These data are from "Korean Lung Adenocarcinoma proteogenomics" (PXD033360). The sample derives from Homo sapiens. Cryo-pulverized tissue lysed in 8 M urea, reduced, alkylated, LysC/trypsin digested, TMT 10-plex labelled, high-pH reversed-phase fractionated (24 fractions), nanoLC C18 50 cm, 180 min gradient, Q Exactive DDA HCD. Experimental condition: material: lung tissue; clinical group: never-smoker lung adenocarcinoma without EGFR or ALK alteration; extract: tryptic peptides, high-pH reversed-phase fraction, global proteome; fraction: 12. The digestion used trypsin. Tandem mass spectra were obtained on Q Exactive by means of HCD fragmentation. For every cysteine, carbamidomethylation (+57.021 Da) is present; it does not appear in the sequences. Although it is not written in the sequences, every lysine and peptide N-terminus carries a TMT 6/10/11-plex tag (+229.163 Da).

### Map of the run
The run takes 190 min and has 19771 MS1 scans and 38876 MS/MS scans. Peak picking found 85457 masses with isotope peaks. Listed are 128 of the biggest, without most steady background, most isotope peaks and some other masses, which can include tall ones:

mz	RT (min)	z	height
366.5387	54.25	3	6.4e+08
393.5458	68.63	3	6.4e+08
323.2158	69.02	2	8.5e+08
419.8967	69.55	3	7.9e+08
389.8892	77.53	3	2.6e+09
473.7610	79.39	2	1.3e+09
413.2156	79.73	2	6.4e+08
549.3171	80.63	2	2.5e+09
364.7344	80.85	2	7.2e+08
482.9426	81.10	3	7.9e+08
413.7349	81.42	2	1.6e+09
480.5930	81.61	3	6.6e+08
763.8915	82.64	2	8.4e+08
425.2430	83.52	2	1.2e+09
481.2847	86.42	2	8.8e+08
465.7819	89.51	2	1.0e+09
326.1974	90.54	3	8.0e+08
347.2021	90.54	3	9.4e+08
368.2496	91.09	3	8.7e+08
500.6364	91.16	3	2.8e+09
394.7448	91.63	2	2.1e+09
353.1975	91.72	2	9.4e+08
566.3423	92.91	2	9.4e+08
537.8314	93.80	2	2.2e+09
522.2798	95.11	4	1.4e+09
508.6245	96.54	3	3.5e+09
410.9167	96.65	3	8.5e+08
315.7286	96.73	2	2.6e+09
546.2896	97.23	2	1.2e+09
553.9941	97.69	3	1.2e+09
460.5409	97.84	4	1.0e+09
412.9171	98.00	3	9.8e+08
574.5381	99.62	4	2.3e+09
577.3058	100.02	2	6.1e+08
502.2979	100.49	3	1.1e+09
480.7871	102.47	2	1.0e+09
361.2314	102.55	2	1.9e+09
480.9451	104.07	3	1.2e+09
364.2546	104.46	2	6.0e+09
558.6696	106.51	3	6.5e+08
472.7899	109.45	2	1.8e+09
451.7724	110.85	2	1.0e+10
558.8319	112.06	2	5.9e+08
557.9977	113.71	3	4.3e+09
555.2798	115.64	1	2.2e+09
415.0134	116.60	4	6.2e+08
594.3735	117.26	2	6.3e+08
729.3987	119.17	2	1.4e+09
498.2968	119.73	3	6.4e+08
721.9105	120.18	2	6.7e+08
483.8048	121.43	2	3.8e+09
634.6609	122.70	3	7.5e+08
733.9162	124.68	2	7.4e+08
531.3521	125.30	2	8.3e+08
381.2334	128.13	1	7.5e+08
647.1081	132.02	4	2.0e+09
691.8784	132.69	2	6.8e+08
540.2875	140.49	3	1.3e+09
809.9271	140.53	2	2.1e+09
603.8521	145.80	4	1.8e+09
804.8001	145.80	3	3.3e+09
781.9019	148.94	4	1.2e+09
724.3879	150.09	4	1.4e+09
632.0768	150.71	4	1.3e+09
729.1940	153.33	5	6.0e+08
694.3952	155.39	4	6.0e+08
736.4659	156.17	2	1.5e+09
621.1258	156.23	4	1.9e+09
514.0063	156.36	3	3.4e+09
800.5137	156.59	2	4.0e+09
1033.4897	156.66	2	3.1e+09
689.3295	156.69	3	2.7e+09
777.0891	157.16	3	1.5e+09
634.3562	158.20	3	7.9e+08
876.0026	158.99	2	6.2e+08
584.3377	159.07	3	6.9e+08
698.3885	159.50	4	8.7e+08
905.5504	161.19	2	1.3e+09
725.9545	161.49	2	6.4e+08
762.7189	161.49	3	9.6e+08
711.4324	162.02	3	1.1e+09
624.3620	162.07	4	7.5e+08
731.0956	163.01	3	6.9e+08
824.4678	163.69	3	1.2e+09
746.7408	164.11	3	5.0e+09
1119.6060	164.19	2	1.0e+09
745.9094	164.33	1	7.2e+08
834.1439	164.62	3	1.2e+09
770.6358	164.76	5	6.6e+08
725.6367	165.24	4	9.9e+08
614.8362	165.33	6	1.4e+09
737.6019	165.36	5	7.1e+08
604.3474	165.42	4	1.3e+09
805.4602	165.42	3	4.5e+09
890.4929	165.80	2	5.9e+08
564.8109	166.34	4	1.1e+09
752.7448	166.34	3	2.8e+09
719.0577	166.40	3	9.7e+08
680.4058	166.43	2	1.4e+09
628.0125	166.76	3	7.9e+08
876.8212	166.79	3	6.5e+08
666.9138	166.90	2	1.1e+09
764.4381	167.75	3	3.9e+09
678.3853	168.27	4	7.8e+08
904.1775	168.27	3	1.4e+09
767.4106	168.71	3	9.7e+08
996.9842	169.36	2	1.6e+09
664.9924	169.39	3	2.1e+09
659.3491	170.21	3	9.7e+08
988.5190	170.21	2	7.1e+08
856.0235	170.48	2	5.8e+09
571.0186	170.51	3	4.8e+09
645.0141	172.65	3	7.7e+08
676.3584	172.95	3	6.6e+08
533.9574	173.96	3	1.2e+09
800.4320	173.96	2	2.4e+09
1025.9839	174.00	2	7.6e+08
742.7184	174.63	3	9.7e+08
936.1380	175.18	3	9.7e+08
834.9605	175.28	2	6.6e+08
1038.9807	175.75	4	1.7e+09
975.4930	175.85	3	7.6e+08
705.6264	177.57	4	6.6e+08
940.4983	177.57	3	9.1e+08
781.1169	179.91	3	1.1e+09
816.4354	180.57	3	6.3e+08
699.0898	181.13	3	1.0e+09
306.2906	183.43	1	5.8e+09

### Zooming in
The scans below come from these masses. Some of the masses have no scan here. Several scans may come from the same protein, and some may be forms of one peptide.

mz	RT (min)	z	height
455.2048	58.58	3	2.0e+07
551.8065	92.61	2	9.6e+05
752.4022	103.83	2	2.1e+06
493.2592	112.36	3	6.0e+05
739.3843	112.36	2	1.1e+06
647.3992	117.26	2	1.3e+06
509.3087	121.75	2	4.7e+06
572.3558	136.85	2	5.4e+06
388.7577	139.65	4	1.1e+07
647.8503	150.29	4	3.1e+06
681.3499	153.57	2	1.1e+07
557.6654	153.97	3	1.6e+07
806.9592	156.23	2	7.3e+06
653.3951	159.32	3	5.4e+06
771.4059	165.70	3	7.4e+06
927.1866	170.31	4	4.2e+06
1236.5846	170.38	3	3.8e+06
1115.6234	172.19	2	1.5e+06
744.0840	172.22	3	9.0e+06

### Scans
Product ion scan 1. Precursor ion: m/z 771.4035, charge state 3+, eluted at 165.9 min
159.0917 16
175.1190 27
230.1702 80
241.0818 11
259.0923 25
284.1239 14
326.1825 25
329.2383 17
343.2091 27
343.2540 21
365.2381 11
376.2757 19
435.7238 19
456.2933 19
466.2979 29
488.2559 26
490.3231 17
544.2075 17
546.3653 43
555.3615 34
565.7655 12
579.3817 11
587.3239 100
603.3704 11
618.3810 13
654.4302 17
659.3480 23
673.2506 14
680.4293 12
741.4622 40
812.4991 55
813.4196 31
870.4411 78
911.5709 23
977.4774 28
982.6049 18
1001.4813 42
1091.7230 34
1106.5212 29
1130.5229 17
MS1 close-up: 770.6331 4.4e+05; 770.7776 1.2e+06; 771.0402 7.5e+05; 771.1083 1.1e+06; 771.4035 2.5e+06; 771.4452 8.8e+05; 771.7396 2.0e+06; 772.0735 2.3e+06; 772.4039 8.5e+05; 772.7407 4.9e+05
Possible sequences:
1. EEVPEGMEEAAVASVVLPAR: almost certain
Ion assignments: 175.1190 [y1], 343.2091 [y3], 456.2933 [y4], 555.3615 [y5], 654.4302 [y6], 741.4622 [y7], 812.4991 [y8], 911.5709 [y9], 982.6049 [y10], 488.2559 [b2], 587.3239 [b3], 813.4196 [b5], 870.4411 [b6], 1001.4813 [b7], 1130.5229 [b8], 326.1825 [y3-NH3], 241.0818 [internal-EE-H2O], 259.0923 [internal-EE], 284.1239 [internal-PEG], 544.2075 [internal-PEGME], 673.2506 [internal-PEGMEE], 230.1702 [tag ion]

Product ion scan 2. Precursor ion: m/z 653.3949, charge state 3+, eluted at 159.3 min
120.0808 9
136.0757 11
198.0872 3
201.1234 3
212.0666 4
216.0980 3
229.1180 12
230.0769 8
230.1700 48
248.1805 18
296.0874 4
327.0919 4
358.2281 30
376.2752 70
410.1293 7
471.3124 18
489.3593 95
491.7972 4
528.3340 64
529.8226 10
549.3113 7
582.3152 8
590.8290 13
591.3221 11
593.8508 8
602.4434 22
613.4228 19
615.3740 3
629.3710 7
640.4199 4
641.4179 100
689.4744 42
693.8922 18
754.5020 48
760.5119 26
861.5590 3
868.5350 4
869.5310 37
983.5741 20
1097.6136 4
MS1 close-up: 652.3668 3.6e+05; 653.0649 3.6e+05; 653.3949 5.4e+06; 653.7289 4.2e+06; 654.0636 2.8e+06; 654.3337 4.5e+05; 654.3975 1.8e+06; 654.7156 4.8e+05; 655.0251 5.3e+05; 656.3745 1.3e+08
Possible sequences:
1. QLGIIDNNTASILK: almost certain
Ion assignments: 376.2752 [y1], 489.3593 [y2], 602.4434 [y3], 689.4744 [y4], 760.5119 [y5], 861.5590 [y6], 358.2281 [b1], 471.3124 [b2], 528.3340 [b3], 641.4179 [b4], 754.5020 [b5], 869.5310 [b6], 983.5741 [b7], 1097.6136 [b8], 613.4228 [a4], 198.0872 [internal-NT-H2O], 201.1234 [internal-SI], 216.0980 [internal-NT], 229.1180 [internal-ID], 230.0769 [internal-DN], 230.1700 [tag ion]

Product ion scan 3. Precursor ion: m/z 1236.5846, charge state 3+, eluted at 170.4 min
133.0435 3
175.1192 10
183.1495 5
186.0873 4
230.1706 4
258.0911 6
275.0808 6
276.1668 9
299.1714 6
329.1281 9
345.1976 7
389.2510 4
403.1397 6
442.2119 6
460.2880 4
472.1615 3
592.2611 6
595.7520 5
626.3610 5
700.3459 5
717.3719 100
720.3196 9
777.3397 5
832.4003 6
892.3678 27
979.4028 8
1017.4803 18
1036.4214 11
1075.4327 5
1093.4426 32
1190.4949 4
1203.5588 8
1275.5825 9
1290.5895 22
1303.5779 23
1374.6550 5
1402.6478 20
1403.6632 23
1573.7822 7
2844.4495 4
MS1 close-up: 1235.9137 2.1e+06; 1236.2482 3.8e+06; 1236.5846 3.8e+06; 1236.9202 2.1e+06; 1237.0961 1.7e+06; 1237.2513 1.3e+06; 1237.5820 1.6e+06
Possible sequences:
1. DSCQGDSGGPLVCNQSLQGIISWGQDPCAITR picked at isotope +2: highly likely
Ion assignments: 175.1192 [y1], 276.1668 [y2], 389.2510 [y3], 460.2880 [y4], 717.3719 [y6], 832.4003 [y7], 1017.4803 [y9], 1203.5588 [y10], 1290.5895 [y11], 1403.6632 [y12], 1573.7822 [y14], 345.1976 [b1], 592.2611 [b3], 720.3196 [b4], 777.3397 [b5], 892.3678 [b6], 979.4028 [b7], 1036.4214 [b8], 1093.4426 [b9], 1190.4949 [b10], 1303.5779 [b11], 1402.6478 [b12], 700.3459 [y6-NH3], 1075.4327 [b9-H2O], 1275.5825 [a11], 1374.6550 [a12], 186.0873 [internal-QG], 258.0911 [internal-PC], 275.0808 [internal-CN], 299.1714 [internal-LQG], 329.1281 [internal-PCA], 403.1397 [internal-CNQ], 442.2119 [internal-PCAI], 133.0435 [Imm-C(cam)], 230.1706 [tag ion]

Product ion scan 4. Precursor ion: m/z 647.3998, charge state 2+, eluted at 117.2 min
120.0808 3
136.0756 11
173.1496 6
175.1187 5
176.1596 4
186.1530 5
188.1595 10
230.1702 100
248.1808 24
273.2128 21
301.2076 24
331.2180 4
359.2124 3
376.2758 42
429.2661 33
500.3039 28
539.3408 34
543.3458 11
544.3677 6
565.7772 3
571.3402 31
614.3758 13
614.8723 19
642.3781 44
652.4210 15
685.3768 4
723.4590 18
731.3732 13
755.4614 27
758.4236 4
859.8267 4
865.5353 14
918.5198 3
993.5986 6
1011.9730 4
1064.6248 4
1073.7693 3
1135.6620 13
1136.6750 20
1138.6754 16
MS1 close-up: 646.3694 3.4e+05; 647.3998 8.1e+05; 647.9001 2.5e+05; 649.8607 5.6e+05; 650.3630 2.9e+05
Possible sequences:
1. AQAAALYK: almost certain
Ion assignments: 376.2758 [y1], 539.3408 [y2], 652.4210 [y3], 723.4590 [y4], 865.5353 [y6], 993.5986 [y7], 301.2076 [b1], 429.2661 [b2], 500.3039 [b3], 571.3402 [b4], 642.3781 [b5], 755.4614 [b6], 918.5198 [b7], 273.2128 [a1], 543.3458 [a4], 136.0756 [Imm-Y], 230.1702 [tag ion]

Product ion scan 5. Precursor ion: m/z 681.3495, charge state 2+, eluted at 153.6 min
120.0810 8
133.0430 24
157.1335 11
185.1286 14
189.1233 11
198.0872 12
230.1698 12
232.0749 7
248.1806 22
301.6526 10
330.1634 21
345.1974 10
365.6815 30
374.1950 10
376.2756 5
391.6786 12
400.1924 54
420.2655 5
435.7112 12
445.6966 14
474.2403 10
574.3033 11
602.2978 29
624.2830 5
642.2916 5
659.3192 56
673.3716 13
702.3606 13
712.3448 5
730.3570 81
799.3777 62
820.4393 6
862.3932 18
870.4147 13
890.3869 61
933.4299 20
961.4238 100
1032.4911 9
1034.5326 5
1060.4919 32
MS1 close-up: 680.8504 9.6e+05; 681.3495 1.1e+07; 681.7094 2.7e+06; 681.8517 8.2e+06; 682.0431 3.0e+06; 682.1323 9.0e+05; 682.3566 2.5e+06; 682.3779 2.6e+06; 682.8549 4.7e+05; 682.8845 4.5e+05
Possible sequences:
1. DEQGACAVLAV: almost certain
Ion assignments: 189.1233 [y2], 345.1974 [b1], 474.2403 [b2], 602.2978 [b3], 659.3192 [b4], 730.3570 [b5], 890.3869 [b6], 961.4238 [b7], 1060.4919 [b8], 642.2916 [b4-NH3], 712.3448 [b5-H2O], 574.3033 [a3], 702.3606 [a5], 862.3932 [a6], 933.4299 [a7], 1032.4911 [a8], 157.1335 [internal-LA-CO], 185.1286 [internal-LA], 232.0749 [internal-AC], 133.0430 [Imm-C(cam)], 230.1698 [tag ion]

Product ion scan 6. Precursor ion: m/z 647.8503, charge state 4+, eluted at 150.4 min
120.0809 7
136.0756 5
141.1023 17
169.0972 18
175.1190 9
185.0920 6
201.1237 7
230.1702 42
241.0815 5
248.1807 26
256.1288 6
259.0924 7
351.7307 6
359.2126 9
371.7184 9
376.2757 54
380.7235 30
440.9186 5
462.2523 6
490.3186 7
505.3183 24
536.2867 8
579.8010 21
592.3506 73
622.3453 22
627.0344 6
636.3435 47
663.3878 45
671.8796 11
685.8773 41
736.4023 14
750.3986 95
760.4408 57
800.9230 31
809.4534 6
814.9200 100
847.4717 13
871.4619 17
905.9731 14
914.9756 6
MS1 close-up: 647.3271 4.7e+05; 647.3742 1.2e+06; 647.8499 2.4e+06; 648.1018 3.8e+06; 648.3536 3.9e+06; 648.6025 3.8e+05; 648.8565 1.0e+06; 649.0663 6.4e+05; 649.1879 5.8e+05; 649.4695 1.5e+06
Possible sequences:
1. EINAREESLVEELSPASEK: almost certain
Ion assignments: 376.2757 [y1], 505.3183 [y2], 592.3506 [y3], 663.3878 [y4], 760.4408 [y5], 380.7235 [y5++], 847.4717 [y6], 359.2126 [b1], 536.2867 [b7++], 579.8010 [b8++], 636.3435 [b9++], 685.8773 [b10++], 750.3986 [b11++], 814.9200 [b12++], 871.4619 [b13++], 914.9756 [b14++], 371.7184 [y5-H2O++], 905.9731 [b14-H2O++], 141.1023 [internal-PA-CO], 169.0972 [internal-PA], 185.0920 [internal-SP], 201.1237 [internal-SL], 241.0815 [internal-EE-H2O], 256.1288 [internal-SPA], 259.0924 [internal-EE], 230.1702 [tag ion]

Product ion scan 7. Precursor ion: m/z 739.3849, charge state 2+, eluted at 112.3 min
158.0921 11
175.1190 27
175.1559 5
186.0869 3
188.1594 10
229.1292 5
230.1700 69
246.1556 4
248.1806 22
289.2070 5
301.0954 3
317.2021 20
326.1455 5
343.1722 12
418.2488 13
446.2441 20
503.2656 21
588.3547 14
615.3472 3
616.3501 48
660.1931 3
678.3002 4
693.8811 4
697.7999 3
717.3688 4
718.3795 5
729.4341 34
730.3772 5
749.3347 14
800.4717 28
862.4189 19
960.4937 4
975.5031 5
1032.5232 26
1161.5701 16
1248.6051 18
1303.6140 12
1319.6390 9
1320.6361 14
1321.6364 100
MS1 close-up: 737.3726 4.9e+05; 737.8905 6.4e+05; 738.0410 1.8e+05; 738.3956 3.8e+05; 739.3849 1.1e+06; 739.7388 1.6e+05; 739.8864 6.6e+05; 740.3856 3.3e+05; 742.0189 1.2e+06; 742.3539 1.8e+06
Possible sequences:
1. SEGLLACGTNAR: almost certain
Ion assignments: 175.1190 [y1], 246.1556 [y2], 678.3002 [y6], 749.3347 [y7], 862.4189 [y8], 975.5031 [y9], 1032.5232 [y10], 1161.5701 [y11], 317.2021 [b1], 446.2441 [b2], 503.2656 [b3], 616.3501 [b4], 729.4341 [b5], 800.4717 [b6], 960.4937 [b7], 158.0921 [y1-NH3], 229.1292 [y2-NH3], 343.1722 [y3-NH3], 289.2070 [a1], 418.2488 [a2], 588.3547 [a4], 730.3772 [parent-H2O++], 186.0869 [internal-NA], 230.1700 [tag ion]

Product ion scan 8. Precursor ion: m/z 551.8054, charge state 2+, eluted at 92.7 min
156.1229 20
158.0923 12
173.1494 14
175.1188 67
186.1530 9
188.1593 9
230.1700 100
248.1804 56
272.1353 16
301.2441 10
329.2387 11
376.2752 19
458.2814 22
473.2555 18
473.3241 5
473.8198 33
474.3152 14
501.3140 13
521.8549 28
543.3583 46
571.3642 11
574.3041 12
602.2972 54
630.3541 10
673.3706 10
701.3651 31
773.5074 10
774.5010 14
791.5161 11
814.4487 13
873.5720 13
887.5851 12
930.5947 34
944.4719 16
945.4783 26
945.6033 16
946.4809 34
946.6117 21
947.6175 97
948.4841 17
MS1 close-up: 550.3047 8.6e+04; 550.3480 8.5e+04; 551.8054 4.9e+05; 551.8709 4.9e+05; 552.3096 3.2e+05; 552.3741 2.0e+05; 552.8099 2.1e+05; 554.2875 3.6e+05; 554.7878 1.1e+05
Possible sequences:
1. GGEEVLNR: highly likely
Ion assignments: 175.1188 [y1], 501.3140 [y4], 630.3541 [y5], 473.2555 [b3], 602.2972 [b4], 701.3651 [b5], 814.4487 [b6], 158.0923 [y1-NH3], 272.1353 [y2-NH3], 574.3041 [a4], 673.3706 [a5], 230.1700 [tag ion]

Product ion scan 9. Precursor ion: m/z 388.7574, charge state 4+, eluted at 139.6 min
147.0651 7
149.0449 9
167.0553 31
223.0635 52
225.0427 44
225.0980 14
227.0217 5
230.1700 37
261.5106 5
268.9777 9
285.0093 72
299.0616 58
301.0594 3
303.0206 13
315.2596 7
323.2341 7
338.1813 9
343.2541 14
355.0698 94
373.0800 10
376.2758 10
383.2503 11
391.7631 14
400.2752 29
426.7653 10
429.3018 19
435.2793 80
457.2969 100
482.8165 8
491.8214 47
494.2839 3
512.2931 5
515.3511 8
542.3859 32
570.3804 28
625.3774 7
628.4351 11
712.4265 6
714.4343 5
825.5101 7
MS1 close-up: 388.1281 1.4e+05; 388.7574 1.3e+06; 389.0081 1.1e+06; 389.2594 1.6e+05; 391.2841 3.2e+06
Possible sequences:
1. LGGLLSHLRK: almost certain
Ion assignments: 376.2758 [y1], 323.2341 [y3++], 391.7631 [y4++], 261.5106 [y4+++], 435.2793 [y5++], 491.8214 [y6++], 343.2541 [b1], 400.2752 [b2], 457.2969 [b3], 570.3804 [b4], 515.3511 [y2-NH3], 628.4351 [y3-NH3], 383.2503 [y4-NH3++], 426.7653 [y5-NH3++], 482.8165 [y6-H2O++], 315.2596 [a1], 429.3018 [a3], 542.3859 [a4], 225.0980 [internal-SH], 338.1813 [internal-LSH], 494.2839 [internal-SHLR], 230.1700 [tag ion]

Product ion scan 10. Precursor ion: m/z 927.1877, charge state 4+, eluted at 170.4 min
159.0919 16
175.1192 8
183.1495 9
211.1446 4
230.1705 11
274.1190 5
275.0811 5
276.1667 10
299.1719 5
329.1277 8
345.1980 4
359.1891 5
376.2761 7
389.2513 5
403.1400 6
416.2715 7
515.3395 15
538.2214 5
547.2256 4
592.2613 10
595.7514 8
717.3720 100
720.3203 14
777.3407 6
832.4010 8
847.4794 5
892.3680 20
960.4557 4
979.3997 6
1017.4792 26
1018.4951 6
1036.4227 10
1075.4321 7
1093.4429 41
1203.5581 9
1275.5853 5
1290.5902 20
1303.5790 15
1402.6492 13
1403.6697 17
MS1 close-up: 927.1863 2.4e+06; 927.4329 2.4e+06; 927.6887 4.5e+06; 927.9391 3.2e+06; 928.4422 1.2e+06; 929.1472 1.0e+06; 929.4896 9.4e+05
Possible sequences:
1. DSCQGDSGGPLVCNQSLQGIISWGQDPCAITR: almost certain
Ion assignments: 175.1192 [y1], 276.1667 [y2], 389.2513 [y3], 717.3720 [y6], 359.1891 [y6++], 832.4010 [y7], 960.4557 [y8], 1017.4792 [y9], 1203.5581 [y10], 1290.5902 [y11], 1403.6697 [y12], 345.1980 [b1], 592.2613 [b3], 720.3203 [b4], 777.3407 [b5], 892.3680 [b6], 979.3997 [b7], 1036.4227 [b8], 1093.4429 [b9], 1303.5790 [b11], 1402.6492 [b12], 1075.4321 [b9-H2O], 1275.5853 [a11], 183.1495 [internal-PL-CO], 211.1446 [internal-PL], 274.1190 [internal-SW], 275.0811 [internal-CN], 299.1719 [internal-LQG], 329.1277 [internal-PCA], 403.1400 [internal-CNQ], 159.0919 [Imm-W], 230.1705 [tag ion]

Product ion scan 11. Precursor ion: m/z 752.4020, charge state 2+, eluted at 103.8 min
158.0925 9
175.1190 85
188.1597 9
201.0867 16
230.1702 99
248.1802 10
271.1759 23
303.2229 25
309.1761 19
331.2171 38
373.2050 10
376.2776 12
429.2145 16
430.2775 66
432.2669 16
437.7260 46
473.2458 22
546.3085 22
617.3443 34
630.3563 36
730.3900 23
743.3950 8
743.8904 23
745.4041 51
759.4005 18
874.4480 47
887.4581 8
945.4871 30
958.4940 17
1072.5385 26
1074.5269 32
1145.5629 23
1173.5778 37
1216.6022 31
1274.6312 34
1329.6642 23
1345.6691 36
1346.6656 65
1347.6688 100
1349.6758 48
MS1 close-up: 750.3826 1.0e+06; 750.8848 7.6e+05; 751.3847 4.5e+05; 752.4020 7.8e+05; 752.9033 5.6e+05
Possible sequences:
1. TTNAQEAEAAIR: almost certain
Ion assignments: 175.1190 [y1], 430.2775 [y4], 630.3563 [y6], 759.4005 [y7], 887.4581 [y8], 958.4940 [y9], 1072.5385 [y10], 1173.5778 [y11], 331.2171 [b1], 432.2669 [b2], 546.3085 [b3], 617.3443 [b4], 745.4041 [b5], 874.4480 [b6], 945.4871 [b7], 1074.5269 [b8], 1145.5629 [b9], 1216.6022 [b10], 158.0925 [y1-NH3], 271.1759 [y2-NH3], 303.2229 [a1], 743.3950 [parent-H2O++], 743.8904 [parent-NH3++], 201.0867 [internal-EA], 230.1702 [tag ion]

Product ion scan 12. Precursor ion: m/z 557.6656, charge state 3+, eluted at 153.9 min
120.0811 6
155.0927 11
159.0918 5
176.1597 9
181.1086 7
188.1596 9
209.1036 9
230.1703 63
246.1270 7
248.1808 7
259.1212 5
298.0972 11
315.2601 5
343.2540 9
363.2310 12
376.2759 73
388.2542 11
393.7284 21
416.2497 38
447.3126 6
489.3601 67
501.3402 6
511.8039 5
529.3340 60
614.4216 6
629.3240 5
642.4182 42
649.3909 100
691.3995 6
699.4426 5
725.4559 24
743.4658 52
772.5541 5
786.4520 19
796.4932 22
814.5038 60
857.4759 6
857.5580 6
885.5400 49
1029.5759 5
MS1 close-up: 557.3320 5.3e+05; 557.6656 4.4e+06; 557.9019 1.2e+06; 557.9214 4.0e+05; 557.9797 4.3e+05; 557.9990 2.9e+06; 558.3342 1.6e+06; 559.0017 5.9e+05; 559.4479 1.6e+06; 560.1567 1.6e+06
Possible sequences:
1. WLLTAAHCLK: almost certain
Ion assignments: 376.2759 [y1], 489.3601 [y2], 649.3909 [y3], 786.4520 [y4], 393.7284 [y4++], 1029.5759 [y7], 416.2497 [b1], 529.3340 [b2], 642.4182 [b3], 743.4658 [b4], 814.5038 [b5], 885.5400 [b6], 511.8039 [b7++], 725.4559 [b4-H2O], 796.4932 [b5-H2O], 388.2542 [a1], 501.3402 [a2], 614.4216 [a3], 181.1086 [internal-AH-CO], 209.1036 [internal-AH], 298.0972 [internal-HC], 159.0918 [Imm-W], 230.1703 [tag ion]

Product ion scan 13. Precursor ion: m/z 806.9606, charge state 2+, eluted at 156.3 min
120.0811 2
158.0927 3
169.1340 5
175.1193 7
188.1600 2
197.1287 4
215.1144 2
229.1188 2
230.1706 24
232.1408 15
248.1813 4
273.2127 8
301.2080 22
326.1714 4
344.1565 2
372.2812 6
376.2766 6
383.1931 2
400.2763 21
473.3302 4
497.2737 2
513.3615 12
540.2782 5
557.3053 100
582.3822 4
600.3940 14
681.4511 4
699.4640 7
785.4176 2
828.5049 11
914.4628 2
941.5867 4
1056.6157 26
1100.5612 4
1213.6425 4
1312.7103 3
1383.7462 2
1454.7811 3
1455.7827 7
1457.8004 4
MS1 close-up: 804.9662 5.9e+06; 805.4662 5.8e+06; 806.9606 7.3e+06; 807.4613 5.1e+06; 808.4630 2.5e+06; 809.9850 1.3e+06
Possible sequences:
1. AVLSVELDPVEGR: almost certain
Ion assignments: 175.1193 [y1], 232.1408 [y2], 557.3053 [y5], 785.4176 [y7], 914.4628 [y8], 1100.5612 [y10], 1213.6425 [y11], 1312.7103 [y12], 301.2080 [b1], 400.2763 [b2], 513.3615 [b3], 600.3940 [b4], 699.4640 [b5], 828.5049 [b6], 941.5867 [b7], 1056.6157 [b8], 158.0927 [y1-NH3], 215.1144 [y2-NH3], 344.1565 [y3-NH3], 540.2782 [y5-NH3], 582.3822 [b4-H2O], 681.4511 [b5-H2O], 273.2127 [a1], 372.2812 [a2], 169.1340 [internal-PV-CO], 197.1287 [internal-PV], 229.1188 [internal-VE], 326.1714 [internal-LDP], 383.1931 [internal-PVEG], 230.1706 [tag ion]

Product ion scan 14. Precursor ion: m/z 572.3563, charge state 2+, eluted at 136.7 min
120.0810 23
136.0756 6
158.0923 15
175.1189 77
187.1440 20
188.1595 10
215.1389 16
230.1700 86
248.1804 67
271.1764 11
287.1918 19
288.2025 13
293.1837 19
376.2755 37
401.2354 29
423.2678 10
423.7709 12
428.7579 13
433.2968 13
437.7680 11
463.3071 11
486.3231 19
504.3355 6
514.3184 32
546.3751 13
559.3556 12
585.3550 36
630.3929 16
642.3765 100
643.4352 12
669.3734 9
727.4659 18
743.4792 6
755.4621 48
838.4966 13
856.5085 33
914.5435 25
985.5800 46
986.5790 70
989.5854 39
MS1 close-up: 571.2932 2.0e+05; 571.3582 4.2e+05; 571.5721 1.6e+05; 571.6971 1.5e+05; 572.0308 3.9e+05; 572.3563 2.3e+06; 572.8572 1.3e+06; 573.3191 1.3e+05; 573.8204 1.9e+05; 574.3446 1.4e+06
Possible sequences:
1. GNLAGLTLR: almost certain
Ion assignments: 175.1189 [y1], 288.2025 [y2], 559.3556 [y5], 630.3929 [y6], 743.4792 [y7], 287.1918 [b1], 401.2354 [b2], 514.3184 [b3], 585.3550 [b4], 642.3765 [b5], 755.4621 [b6], 856.5085 [b7], 158.0923 [y1-NH3], 271.1764 [y2-NH3], 838.4966 [b7-H2O], 486.3231 [a3], 727.4659 [a6], 187.1440 [internal-LT-CO], 215.1389 [internal-LT], 230.1700 [tag ion]

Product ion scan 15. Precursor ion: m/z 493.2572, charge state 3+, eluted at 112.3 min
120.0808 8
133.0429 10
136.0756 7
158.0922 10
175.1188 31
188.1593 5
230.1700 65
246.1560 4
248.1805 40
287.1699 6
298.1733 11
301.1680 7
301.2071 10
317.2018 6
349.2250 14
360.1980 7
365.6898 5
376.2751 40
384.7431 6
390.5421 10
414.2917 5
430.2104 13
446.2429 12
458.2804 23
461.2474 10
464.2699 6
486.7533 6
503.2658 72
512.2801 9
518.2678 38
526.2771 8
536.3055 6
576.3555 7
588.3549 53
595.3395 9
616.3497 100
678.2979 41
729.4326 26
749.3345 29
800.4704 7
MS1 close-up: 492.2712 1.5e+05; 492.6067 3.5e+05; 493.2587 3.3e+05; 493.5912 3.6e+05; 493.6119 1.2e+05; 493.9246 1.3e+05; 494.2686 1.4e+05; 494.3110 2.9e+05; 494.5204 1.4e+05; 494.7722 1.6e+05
The same neutral mass as scan 7, at another charge and at about the same time. The peaks in common include scan 7's b3, b4, b5, b6, y1, y2, y6 and y7.
Possible sequences:
1. SEGLLACGTNAR: almost certain
Ion assignments: 175.1188 [y1], 246.1560 [y2], 360.1980 [y3], 461.2474 [y4], 518.2678 [y5], 678.2979 [y6], 749.3345 [y7], 317.2018 [b1], 446.2429 [b2], 503.2658 [b3], 616.3497 [b4], 729.4326 [b5], 800.4704 [b6], 158.0922 [y1-NH3], 588.3549 [a4], 133.0429 [Imm-C(cam)], 230.1700 [tag ion]

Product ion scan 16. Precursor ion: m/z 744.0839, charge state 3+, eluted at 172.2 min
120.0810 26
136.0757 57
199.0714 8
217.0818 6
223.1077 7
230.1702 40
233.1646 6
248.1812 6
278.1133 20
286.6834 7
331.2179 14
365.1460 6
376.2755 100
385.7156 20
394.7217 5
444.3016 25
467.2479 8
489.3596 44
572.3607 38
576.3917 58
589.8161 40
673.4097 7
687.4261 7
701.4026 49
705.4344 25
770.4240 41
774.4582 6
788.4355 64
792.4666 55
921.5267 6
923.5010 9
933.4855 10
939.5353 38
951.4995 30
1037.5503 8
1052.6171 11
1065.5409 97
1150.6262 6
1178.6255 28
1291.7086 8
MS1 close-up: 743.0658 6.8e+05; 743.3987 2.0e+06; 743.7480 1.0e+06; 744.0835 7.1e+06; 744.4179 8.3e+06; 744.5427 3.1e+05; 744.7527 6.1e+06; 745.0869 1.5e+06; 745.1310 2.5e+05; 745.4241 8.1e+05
Possible sequences:
1. TLQESYNLLFSESLK: almost certain
Ion assignments: 376.2755 [y1], 489.3596 [y2], 576.3917 [y3], 705.4344 [y4], 792.4666 [y5], 939.5353 [y6], 1052.6171 [y7], 331.2179 [b1], 444.3016 [b2], 572.3607 [b3], 701.4026 [b4], 788.4355 [b5], 951.4995 [b6], 1065.5409 [b7], 1178.6255 [b8], 1291.7086 [b9], 687.4261 [y4-H2O], 774.4582 [y5-H2O], 921.5267 [y6-H2O], 770.4240 [b5-H2O], 933.4855 [b6-H2O], 673.4097 [a4], 923.5010 [a6], 1037.5503 [a7], 1150.6262 [a8], 199.0714 [internal-ES-H2O], 217.0818 [internal-ES], 278.1133 [internal-YN], 365.1460 [internal-SYN], 120.0810 [Imm-F], 136.0757 [Imm-Y], 230.1702 [tag ion]

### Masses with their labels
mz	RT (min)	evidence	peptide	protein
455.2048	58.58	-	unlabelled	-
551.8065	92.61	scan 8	GGEEVLNR	SYNJ2
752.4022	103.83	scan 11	TTNAQEAEAAIR	SYNJ2
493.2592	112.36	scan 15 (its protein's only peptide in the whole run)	SEGLLACGTNAR	SEMA7A (rests on one peptide)
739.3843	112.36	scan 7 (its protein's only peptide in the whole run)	SEGLLACGTNAR	SEMA7A (rests on one peptide)
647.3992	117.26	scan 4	AQAAALYK	CAPG
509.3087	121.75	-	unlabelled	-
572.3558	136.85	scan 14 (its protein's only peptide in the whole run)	GNLAGLTLR	CLSTN1 (rests on one peptide)
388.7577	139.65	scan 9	LGGLLSHLRK	RNF123
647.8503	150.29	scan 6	EINAREESLVEELSPASEK	BCL2L13
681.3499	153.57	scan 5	DEQGACAVLAV	CAPG
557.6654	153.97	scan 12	WLLTAAHCLK	KLK11
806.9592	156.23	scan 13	AVLSVELDPVEGR	RNF123
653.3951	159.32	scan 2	QLGIIDNNTASILK	DST
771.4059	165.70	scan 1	EEVPEGMEEAAVASVVLPAR	BCL2L13
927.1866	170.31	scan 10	DSCQGDSGGPLVCNQSLQGIISWGQDPCAITR	KLK11
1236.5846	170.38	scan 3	DSCQGDSGGPLVCNQSLQGIISWGQDPCAITR picked at isotope +2	KLK11
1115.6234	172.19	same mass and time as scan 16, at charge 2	TLQESYNLLFSESLK	DST
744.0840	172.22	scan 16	TLQESYNLLFSESLK	DST

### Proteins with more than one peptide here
- Scans 1 and 6: 2 peptides of Bcl-2-like protein 13 (BCL2L13, Q9BXK5). These scans cover residues 313-332 and 413-431 of its 485 residues.
- Scans 2 and 16: 2 peptides of Dystonin (DST, Q03001). These scans cover residues 1520-1534 and 1915-1928 of its 7570 residues.
- Scans 3, 10 and 12: 2 peptides of Kallikrein-11 (KLK11, Q9UBX7). These scans cover residues 88-97 and 229-260 of its 282 residues.
- Scans 4 and 5: 2 peptides of Macrophage-capping protein (CAPG, P40121). These scans cover residues 72-82 and 246-253 of its 348 residues.
- Scans 8 and 11: 2 peptides of Synaptojanin-2 (SYNJ2, O15056). These scans cover residues 308-315 and 1170-1181 of its 1496 residues.
- Scans 9 and 13: 2 peptides of E3 ubiquitin-protein ligase RNF123 (RNF123, Q5XPI4). These scans cover residues 284-296 and 605-614 of its 1314 residues.